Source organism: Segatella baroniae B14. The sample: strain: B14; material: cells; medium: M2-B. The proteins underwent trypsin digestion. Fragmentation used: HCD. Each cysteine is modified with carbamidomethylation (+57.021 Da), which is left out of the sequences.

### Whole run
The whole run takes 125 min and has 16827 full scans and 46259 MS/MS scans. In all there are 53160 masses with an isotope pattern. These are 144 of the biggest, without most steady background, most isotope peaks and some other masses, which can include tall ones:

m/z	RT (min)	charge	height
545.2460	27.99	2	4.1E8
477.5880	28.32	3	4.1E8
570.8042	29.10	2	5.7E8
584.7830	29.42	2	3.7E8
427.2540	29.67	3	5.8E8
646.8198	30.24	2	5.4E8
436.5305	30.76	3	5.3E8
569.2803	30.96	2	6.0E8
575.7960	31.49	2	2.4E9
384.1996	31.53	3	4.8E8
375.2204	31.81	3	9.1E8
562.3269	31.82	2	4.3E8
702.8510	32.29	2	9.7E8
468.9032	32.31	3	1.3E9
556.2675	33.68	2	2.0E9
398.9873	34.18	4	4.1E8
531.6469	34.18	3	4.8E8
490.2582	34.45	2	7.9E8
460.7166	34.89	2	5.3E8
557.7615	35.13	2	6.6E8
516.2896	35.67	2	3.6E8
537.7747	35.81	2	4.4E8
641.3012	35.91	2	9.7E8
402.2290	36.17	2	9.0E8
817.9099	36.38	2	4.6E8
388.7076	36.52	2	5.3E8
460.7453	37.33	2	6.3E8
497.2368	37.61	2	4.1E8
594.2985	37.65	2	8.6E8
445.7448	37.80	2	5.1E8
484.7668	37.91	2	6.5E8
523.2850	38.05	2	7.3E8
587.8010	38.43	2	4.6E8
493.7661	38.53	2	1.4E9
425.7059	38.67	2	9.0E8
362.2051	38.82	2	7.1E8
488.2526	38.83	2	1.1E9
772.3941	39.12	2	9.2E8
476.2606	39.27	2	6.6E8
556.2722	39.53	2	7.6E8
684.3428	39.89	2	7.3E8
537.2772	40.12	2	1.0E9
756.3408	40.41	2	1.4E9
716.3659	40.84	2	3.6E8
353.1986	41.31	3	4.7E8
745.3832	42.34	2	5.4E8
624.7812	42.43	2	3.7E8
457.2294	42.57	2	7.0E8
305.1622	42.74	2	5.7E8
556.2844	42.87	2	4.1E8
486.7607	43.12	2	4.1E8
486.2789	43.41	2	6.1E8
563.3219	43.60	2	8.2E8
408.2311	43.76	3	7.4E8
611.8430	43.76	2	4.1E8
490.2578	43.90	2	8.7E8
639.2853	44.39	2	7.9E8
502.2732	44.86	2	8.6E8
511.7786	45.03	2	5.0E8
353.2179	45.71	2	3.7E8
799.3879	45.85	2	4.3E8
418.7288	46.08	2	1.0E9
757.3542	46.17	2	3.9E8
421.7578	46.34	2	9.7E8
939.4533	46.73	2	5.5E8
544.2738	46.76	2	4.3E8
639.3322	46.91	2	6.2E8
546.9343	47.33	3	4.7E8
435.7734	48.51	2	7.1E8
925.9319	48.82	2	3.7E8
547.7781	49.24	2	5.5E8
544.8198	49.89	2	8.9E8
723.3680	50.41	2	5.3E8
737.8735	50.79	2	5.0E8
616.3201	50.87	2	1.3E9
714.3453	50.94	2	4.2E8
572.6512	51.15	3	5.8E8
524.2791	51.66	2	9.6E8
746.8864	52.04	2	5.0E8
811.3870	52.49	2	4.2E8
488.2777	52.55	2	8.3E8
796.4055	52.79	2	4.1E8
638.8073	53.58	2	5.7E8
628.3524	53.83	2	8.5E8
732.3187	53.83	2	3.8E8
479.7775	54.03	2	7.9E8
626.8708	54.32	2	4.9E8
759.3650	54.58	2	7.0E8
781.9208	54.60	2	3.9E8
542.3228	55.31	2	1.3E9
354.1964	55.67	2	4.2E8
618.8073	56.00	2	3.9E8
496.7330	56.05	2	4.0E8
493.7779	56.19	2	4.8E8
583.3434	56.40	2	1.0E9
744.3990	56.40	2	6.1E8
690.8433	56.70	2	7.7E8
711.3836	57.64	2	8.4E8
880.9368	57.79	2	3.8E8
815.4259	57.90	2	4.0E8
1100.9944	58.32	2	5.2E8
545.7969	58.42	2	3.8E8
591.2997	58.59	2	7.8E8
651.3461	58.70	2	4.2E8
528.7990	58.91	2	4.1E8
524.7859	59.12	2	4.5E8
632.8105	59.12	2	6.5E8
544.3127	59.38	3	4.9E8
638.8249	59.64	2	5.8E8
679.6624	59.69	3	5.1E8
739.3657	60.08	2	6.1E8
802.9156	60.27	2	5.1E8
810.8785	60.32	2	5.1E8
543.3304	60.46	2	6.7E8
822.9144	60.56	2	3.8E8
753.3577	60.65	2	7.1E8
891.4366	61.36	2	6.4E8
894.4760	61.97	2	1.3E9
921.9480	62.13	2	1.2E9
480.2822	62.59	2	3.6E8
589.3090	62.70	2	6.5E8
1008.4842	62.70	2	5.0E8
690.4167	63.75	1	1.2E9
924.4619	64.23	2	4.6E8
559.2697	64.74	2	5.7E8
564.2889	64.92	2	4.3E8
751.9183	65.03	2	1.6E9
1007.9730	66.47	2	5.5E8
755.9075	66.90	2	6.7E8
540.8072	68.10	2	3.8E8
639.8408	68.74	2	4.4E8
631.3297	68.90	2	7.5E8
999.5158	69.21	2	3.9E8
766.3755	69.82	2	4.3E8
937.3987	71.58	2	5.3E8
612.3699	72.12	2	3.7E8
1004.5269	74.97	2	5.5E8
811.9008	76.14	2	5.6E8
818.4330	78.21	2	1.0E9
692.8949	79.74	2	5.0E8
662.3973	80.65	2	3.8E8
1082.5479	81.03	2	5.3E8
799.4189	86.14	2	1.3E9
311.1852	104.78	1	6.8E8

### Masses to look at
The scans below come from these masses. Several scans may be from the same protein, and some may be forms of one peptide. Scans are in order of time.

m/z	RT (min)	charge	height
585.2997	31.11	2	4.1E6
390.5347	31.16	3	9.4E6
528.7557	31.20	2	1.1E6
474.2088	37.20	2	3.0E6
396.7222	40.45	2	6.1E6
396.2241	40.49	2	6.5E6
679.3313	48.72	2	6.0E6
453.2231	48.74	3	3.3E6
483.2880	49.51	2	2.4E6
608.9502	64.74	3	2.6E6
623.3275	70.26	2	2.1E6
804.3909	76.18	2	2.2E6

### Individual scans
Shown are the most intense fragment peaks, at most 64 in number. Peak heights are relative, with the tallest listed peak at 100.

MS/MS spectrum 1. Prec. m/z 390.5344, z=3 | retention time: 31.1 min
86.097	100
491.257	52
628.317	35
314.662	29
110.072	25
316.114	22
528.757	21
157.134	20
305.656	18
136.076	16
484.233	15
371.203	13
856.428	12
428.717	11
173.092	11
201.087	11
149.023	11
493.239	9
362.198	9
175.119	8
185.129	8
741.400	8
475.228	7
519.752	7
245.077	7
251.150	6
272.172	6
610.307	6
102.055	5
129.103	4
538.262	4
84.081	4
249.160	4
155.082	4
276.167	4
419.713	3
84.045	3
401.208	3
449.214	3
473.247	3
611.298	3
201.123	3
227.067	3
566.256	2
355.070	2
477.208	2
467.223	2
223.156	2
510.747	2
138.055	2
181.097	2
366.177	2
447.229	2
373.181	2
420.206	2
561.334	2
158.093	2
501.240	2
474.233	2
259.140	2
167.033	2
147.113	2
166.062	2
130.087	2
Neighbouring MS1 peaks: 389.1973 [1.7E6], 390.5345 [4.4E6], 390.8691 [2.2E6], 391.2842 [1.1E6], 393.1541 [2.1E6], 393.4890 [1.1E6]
Ranked matches:
- LAEDLHTNTR: confident, 99%
Protein: Putative response regulator (PBR_0118, D8DXT5, Segatella baroniae)
Identified fragments: [(84.045, "imm E-H2O"), (86.097, "imm L/I"), (102.055, "imm E"), (110.072, "imm H"), (157.134, "a2"), (158.093, "y1-NH3"), (173.092, "internal AE-CO"), (175.119, "y1"), (185.129, "b2"), (201.087, "internal AE"), (223.156, "internal LH-CO"), (227.067, "internal ED-H2O"), (245.077, "internal ED"), (251.150, "internal LH"), (259.140, "y2-NH3"), (276.167, "y2"), (305.656, "y5-H2O²⁺"), (314.662, "y5²⁺"), (316.114, "internal AED"), (362.198, "y6-H2O²⁺"), (366.177, "internal DLH"), (371.203, "y6²⁺"), (373.181, "y3-NH3"), (419.713, "y7-H2O²⁺"), (420.206, "y7-NH3²⁺"), (428.717, "y7²⁺"), (467.223, "internal DLHT"), (473.247, "y4-H2O"), (474.233, "y4-NH3"), (484.233, "y8-H2O²⁺"), (491.257, "y4"), (493.239, "y8²⁺"), (519.752, "y9-H2O²⁺"), (528.757, "y9²⁺"), (610.307, "y5-H2O"), (628.317, "y5"), (741.400, "y6"), (856.428, "y7")]

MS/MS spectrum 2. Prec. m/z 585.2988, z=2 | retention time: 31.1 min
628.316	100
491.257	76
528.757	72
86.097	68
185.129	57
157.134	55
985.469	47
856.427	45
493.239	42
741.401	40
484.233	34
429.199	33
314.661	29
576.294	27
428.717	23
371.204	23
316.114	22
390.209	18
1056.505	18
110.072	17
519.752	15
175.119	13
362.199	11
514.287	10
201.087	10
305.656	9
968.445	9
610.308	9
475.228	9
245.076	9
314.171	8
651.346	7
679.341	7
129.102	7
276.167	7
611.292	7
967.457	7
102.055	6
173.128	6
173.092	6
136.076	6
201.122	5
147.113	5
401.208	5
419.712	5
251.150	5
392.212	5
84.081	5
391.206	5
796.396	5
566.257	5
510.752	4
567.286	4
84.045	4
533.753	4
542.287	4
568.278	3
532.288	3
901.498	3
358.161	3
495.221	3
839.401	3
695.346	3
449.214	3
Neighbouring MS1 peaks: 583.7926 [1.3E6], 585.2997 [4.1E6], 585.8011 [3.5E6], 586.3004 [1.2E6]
Same neutral mass as scan 1, in a different charge state and at about the same time. Shared peaks include scan 1's y5, y5²⁺, y6, y6²⁺, y7, y7²⁺, y8²⁺ and y9²⁺.
Ranked matches:
- LAEDLHTNTR: confident, 99%
Protein: Putative response regulator (PBR_0118, D8DXT5, Segatella baroniae)
Identified fragments: [(84.045, "imm E-H2O"), (86.097, "imm L/I"), (102.055, "imm E"), (110.072, "imm H"), (157.134, "a2"), (173.092, "internal AE-CO"), (175.119, "y1"), (185.129, "b2"), (201.087, "internal AE"), (245.076, "internal ED"), (251.150, "internal LH"), (276.167, "y2"), (305.656, "y5-H2O²⁺"), (314.171, "b3"), (314.661, "y5²⁺"), (316.114, "internal AED"), (358.161, "internal EDL"), (362.199, "y6-H2O²⁺"), (371.204, "y6²⁺"), (390.209, "y3"), (419.712, "y7-H2O²⁺"), (428.717, "y7²⁺"), (429.199, "b4"), (484.233, "y8-H2O²⁺"), (491.257, "y4"), (493.239, "y8²⁺"), (495.221, "internal EDLH"), (514.287, "a5"), (519.752, "y9-H2O²⁺"), (528.757, "y9²⁺"), (542.287, "b5"), (576.294, "precursor-H2O²⁺"), (610.308, "y5-H2O"), (611.292, "y5-NH3"), (628.316, "y5"), (651.346, "a6"), (679.341, "b6"), (741.401, "y6"), (839.401, "y7-NH3"), (856.427, "y7"), (967.457, "y8-H2O"), (968.445, "y8-NH3"), (985.469, "y8"), (1056.505, "y9")]

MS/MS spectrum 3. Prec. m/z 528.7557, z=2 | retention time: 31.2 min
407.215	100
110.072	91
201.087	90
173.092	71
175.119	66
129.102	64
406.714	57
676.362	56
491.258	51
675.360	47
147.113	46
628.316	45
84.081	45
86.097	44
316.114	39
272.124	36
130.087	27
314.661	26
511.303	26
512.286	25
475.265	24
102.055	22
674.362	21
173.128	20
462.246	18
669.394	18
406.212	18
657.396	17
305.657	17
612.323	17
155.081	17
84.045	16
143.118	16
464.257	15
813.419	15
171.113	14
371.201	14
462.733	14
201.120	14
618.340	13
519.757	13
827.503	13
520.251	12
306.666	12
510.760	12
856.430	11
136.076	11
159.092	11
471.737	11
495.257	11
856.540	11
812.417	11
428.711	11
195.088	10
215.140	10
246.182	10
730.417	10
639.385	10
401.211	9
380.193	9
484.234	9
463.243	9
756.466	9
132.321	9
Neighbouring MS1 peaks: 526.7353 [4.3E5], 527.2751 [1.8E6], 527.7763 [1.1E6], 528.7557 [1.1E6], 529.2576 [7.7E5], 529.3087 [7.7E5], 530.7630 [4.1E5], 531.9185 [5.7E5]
Against scan 1, this peptide measures about 113.08 Da lighter. Shared peaks include that scan's y1, y4, y5, y5²⁺, y6²⁺, y7 and y7²⁺.
Ranked matches:
- AEDLHTNTR: confident, 98%
Protein: Putative response regulator (PBR_0118, D8DXT5, Segatella baroniae)
Identified fragments: [(84.045, "imm E-H2O"), (86.097, "imm L/I"), (102.055, "imm E"), (110.072, "imm H"), (173.092, "a2"), (175.119, "y1"), (201.087, "b2"), (305.657, "y5-H2O²⁺"), (314.661, "y5²⁺"), (316.114, "b3"), (371.201, "y6²⁺"), (428.711, "y7²⁺"), (484.234, "y8-H2O²⁺"), (491.258, "y4"), (519.757, "precursor-H2O²⁺"), (520.251, "precursor-NH3²⁺"), (628.316, "y5"), (856.430, "y7")]

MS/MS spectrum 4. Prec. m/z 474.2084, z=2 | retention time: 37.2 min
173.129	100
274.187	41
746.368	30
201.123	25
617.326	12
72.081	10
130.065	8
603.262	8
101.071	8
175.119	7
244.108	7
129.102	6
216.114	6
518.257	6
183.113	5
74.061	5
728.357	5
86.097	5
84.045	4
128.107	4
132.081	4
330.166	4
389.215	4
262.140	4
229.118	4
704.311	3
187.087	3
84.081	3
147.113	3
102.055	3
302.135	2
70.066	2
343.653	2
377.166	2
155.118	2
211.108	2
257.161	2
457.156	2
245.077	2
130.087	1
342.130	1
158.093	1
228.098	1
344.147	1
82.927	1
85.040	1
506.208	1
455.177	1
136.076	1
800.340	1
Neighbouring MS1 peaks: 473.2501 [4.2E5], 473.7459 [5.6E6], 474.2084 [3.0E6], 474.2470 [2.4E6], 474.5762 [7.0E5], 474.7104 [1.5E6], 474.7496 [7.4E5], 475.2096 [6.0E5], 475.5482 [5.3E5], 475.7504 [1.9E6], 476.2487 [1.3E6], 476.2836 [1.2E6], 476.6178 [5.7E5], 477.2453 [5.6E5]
Ranked matches:
- GWTPEDDK: fairly confident, 90%
Protein: Putative response regulator (PBR_0118, D8DXT5, Segatella baroniae)
Identified fragments: [(70.066, "imm P"), (74.061, "imm T"), (84.045, "imm E-H2O"), (84.081, "imm K-NH3"), (102.055, "imm E"), (129.102, "y1-H2O"), (130.087, "y1-NH3"), (147.113, "y1"), (216.114, "a2"), (244.108, "b2"), (262.140, "y2"), (302.135, "y5²⁺"), (343.653, "y6-H2O²⁺"), (344.147, "y6-NH3²⁺"), (377.166, "y3"), (506.208, "y4"), (603.262, "y5"), (704.311, "y6")]
Probably mixed in: TVEVEDVR, charge 2, m/z 473.75; its peaks: y1 175.119, b2 201.123, y2 274.187, b3 330.166, y3 389.215, y4 518.257, y5 617.326, y6 746.368

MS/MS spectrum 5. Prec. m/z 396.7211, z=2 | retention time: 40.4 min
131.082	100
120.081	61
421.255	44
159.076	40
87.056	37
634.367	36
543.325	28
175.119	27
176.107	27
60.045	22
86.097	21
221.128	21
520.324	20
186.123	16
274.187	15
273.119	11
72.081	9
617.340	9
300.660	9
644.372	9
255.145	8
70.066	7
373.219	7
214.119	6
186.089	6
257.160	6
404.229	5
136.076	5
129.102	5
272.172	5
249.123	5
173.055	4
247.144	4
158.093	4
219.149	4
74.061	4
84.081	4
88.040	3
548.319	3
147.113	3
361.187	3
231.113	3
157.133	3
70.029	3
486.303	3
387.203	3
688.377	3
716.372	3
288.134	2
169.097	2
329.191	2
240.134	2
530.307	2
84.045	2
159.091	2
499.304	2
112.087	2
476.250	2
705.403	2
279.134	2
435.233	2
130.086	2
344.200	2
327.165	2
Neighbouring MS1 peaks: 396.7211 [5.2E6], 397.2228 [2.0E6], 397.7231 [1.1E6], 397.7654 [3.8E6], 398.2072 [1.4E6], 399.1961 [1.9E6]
Ranked matches:
- FTGITPR selected as M+1: fairly confident, 90%
Protein: Putative response regulator (PBR_0118, D8DXT5, Segatella baroniae)
Identified fragments: [(70.066, "imm P"), (74.061, "imm T"), (86.097, "imm L/I"), (112.087, "imm R-NH3"), (120.081, "imm F"), (158.093, "y1-NH3"), (175.119, "y1"), (221.128, "a2"), (231.113, "b2-H2O"), (249.123, "b2"), (255.145, "y2-NH3"), (272.172, "y2"), (288.134, "b3-H2O"), (373.219, "y3"), (486.303, "y4"), (543.325, "y5"), (644.372, "y6")]

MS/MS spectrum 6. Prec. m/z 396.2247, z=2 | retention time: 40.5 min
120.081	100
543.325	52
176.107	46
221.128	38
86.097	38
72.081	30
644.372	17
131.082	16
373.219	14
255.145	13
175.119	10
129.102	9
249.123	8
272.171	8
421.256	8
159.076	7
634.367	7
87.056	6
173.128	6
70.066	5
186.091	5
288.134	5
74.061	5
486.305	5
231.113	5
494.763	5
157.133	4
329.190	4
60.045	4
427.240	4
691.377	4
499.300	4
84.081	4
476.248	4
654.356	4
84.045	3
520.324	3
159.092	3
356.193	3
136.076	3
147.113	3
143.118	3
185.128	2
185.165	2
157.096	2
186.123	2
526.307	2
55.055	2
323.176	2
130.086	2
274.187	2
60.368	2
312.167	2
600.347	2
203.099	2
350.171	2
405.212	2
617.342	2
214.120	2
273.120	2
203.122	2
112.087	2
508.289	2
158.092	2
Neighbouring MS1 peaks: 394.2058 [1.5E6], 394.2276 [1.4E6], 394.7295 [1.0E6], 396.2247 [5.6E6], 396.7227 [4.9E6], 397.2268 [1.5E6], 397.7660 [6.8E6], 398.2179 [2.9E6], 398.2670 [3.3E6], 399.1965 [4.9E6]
Ranked matches:
- FTGITPR: confident, 99%
Protein: Putative response regulator (PBR_0118, D8DXT5, Segatella baroniae)
Identified fragments: [(70.066, "imm P"), (74.061, "imm T"), (86.097, "imm L/I"), (112.087, "imm R-NH3"), (120.081, "imm F"), (131.082, "internal TG-CO"), (158.092, "y1-NH3"), (159.076, "internal TG"), (175.119, "y1"), (221.128, "a2"), (231.113, "b2-H2O"), (249.123, "b2"), (255.145, "y2-NH3"), (272.171, "y2"), (288.134, "b3-H2O"), (356.193, "y3-NH3"), (373.219, "y3"), (486.305, "y4"), (543.325, "y5"), (644.372, "y6")]

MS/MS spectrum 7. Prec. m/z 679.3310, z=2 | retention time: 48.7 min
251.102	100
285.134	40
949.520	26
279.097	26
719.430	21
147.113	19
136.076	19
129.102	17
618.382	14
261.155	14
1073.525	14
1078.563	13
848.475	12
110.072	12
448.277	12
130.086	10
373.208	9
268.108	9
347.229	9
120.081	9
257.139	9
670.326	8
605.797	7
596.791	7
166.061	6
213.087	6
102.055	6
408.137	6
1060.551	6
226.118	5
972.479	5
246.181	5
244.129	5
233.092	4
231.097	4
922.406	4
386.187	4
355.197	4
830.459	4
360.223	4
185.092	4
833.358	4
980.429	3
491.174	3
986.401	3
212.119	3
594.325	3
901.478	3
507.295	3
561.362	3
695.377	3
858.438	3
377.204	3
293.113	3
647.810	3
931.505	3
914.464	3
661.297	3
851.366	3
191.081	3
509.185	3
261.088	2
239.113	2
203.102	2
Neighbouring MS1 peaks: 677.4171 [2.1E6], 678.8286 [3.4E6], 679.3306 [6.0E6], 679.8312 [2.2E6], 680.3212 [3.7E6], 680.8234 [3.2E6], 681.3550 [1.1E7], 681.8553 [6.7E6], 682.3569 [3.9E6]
Ranked matches:
- FHTNYTSFVNK: confident, 99%
Protein: Putative response regulator (PBR_0118, D8DXT5, Segatella baroniae)
Identified fragments: [(110.072, "imm H"), (120.081, "imm F"), (129.102, "y1-H2O"), (130.086, "y1-NH3"), (136.076, "imm Y"), (147.113, "y1"), (244.129, "y2-NH3"), (257.139, "a2"), (261.155, "y2"), (285.134, "b2"), (360.223, "y3"), (507.295, "y4"), (594.325, "y5"), (596.791, "y10-H2O²⁺"), (605.797, "y10²⁺"), (670.326, "precursor-H2O²⁺"), (695.377, "y6"), (833.358, "b7-H2O"), (851.366, "b7"), (858.438, "y7"), (972.479, "y8"), (980.429, "b8-H2O"), (1073.525, "y9")]

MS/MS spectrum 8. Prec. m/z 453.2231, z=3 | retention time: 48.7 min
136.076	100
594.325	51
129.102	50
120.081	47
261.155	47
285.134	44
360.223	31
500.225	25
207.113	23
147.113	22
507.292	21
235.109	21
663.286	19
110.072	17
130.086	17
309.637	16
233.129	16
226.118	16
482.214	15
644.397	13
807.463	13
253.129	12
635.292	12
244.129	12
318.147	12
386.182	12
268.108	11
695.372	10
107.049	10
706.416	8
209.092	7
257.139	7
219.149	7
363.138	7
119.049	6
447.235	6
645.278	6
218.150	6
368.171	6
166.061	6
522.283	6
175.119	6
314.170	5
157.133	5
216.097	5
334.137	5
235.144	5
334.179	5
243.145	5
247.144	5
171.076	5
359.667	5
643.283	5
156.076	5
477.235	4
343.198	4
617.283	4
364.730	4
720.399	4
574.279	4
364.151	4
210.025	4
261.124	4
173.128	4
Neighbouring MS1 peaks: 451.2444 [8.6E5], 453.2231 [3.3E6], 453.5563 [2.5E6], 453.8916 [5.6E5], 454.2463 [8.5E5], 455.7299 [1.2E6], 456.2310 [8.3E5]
Same neutral mass as scan 7, in a different charge state and at about the same time. Recurring here: that scan's b2, y1, y2, y3, y4, y5 and y6.
Ranked matches:
- FHTNYTSFVNK: confident, 99%
Protein: Putative response regulator (PBR_0118, D8DXT5, Segatella baroniae)
Identified fragments: [(110.072, "imm H"), (120.081, "imm F"), (129.102, "y1-H2O"), (130.086, "y1-NH3"), (136.076, "imm Y"), (147.113, "y1"), (207.113, "internal SF-CO"), (216.097, "internal TN"), (219.149, "internal FV-CO"), (235.109, "internal SF"), (243.145, "y2-H2O"), (244.129, "y2-NH3"), (247.144, "internal FV"), (257.139, "a2"), (261.155, "y2"), (285.134, "b2"), (334.179, "internal SFV"), (343.198, "y3-NH3"), (360.223, "y3"), (368.171, "b3-H2O"), (386.182, "b3"), (482.214, "b4-H2O"), (500.225, "b4"), (507.292, "y4"), (594.325, "y5"), (635.292, "a5"), (645.278, "b5-H2O"), (663.286, "b5"), (695.372, "y6")]

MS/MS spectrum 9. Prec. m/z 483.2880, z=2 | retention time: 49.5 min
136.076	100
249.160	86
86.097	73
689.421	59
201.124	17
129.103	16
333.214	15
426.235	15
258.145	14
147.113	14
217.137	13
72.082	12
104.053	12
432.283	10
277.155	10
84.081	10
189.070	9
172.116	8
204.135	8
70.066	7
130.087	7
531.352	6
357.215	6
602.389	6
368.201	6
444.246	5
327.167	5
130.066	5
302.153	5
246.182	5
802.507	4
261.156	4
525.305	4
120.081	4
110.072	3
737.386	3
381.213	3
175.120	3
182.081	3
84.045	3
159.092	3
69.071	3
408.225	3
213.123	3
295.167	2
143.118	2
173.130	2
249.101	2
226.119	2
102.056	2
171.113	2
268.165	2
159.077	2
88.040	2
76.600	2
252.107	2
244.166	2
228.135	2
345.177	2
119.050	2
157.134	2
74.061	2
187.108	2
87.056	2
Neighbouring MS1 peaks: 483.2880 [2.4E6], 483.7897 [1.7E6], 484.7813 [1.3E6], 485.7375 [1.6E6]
Ranked matches:
- YISAVVSVK: confident, 99%
Protein: Putative response regulator (PBR_0118, D8DXT5, Segatella baroniae)
Identified fragments: [(72.082, "imm V"), (84.081, "imm K-NH3"), (86.097, "imm L/I"), (129.103, "y1-H2O"), (130.087, "y1-NH3"), (136.076, "imm Y"), (143.118, "internal AV-CO"), (147.113, "y1"), (159.077, "internal SA"), (171.113, "internal AV"), (173.130, "internal IS-CO"), (187.108, "internal VS"), (201.124, "internal IS"), (246.182, "y2"), (249.160, "a2"), (258.145, "internal SAV"), (277.155, "b2"), (333.214, "y3"), (357.215, "internal SAVV"), (432.283, "y4"), (531.352, "y5"), (602.389, "y6"), (689.421, "y7"), (802.507, "y8")]

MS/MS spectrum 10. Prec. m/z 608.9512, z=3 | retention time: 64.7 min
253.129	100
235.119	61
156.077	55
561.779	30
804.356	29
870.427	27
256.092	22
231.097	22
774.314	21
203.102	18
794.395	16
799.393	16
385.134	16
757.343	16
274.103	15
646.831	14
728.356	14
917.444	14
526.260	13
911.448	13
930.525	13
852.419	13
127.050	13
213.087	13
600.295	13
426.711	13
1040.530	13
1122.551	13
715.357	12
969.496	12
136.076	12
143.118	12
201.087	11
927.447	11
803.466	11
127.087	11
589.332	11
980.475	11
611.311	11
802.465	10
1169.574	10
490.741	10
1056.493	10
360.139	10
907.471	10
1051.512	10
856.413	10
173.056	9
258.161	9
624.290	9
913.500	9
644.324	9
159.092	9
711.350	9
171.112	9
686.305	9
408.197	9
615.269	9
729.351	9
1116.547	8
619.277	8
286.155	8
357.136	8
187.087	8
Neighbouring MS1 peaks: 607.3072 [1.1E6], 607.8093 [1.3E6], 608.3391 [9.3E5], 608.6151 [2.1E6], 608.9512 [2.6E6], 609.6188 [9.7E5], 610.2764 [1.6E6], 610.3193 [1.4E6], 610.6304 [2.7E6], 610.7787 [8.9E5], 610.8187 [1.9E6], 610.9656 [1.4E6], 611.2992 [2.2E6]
Ranked matches: none found

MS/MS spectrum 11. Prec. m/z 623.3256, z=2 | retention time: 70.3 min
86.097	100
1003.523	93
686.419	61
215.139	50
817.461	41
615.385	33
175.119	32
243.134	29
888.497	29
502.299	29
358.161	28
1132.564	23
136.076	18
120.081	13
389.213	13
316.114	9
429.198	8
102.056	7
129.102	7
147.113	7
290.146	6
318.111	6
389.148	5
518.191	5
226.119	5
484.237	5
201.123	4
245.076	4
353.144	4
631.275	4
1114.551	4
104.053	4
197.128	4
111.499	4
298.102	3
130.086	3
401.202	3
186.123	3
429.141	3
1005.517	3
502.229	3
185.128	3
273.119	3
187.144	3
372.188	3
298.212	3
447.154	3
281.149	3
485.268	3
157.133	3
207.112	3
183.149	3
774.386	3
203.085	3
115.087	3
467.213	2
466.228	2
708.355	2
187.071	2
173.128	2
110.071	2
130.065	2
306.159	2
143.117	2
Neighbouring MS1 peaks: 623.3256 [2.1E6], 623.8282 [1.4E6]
Ranked matches:
- IEDAMAILVDR: confident, 99%
Protein: Putative response regulator (PBR_0118, D8DXT5, Segatella baroniae)
Identified fragments: [(86.097, "imm L/I"), (102.056, "imm E"), (104.053, "imm M"), (157.133, "internal AI-CO"), (175.119, "y1"), (185.128, "internal AI"), (187.071, "internal DA"), (203.085, "internal AM"), (215.139, "a2"), (243.134, "b2"), (245.076, "internal ED"), (273.119, "y2-NH3"), (290.146, "y2"), (298.102, "internal EDA-H2O"), (298.212, "internal AIL"), (316.114, "internal EDA"), (318.111, "internal DAM"), (358.161, "b3"), (372.188, "y3-NH3"), (389.148, "internal DAMA"), (389.213, "y3"), (401.202, "a4"), (429.198, "b4"), (447.154, "internal EDAM"), (485.268, "y4-NH3"), (502.299, "y4"), (615.385, "y5"), (631.275, "b6"), (686.419, "y6"), (817.461, "y7"), (888.497, "y8"), (1003.523, "y9"), (1114.551, "y10-H2O"), (1132.564, "y10")]

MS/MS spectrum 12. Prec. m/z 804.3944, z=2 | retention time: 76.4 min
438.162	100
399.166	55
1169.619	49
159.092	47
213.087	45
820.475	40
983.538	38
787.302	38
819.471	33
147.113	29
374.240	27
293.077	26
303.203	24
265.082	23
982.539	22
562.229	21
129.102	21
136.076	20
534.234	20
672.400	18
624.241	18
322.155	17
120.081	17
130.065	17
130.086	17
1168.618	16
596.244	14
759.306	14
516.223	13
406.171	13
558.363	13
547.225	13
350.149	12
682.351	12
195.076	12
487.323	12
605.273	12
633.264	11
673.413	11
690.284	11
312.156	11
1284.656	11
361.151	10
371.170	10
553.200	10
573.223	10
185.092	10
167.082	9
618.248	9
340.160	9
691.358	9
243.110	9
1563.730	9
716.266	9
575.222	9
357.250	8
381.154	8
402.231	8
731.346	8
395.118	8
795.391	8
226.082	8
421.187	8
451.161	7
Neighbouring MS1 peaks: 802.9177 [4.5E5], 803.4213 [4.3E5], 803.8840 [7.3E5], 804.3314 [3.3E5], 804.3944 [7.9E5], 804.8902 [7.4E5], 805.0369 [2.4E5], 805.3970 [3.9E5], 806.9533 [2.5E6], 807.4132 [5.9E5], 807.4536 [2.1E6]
Ranked matches: no confident match

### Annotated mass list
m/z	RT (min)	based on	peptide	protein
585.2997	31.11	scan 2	LAEDLHTNTR	Putative response regulator (D8DXT5)
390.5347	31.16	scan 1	LAEDLHTNTR	Putative response regulator (D8DXT5)
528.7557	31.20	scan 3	AEDLHTNTR	Putative response regulator (D8DXT5)
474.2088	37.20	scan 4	GWTPEDDK	Putative response regulator (D8DXT5)
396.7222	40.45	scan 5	FTGITPR selected as M+1	Putative response regulator (D8DXT5)
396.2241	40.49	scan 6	FTGITPR	Putative response regulator (D8DXT5)
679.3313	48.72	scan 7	FHTNYTSFVNK	Putative response regulator (D8DXT5)
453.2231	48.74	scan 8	FHTNYTSFVNK	Putative response regulator (D8DXT5)
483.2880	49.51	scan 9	YISAVVSVK	Putative response regulator (D8DXT5)
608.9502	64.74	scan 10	not assigned	-
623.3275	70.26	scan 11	IEDAMAILVDR	Putative response regulator (D8DXT5)
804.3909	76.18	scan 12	not assigned	-

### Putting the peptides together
- Scans 1, 2, 3, 4, 5, 6, 7, 8, 9 and 11: 7 peptides of Putative response regulator (PBR_0118, D8DXT5, Segatella baroniae). These scans cover residues 52-81, 84-94, 123-129 and 151-158 of its 158 residues.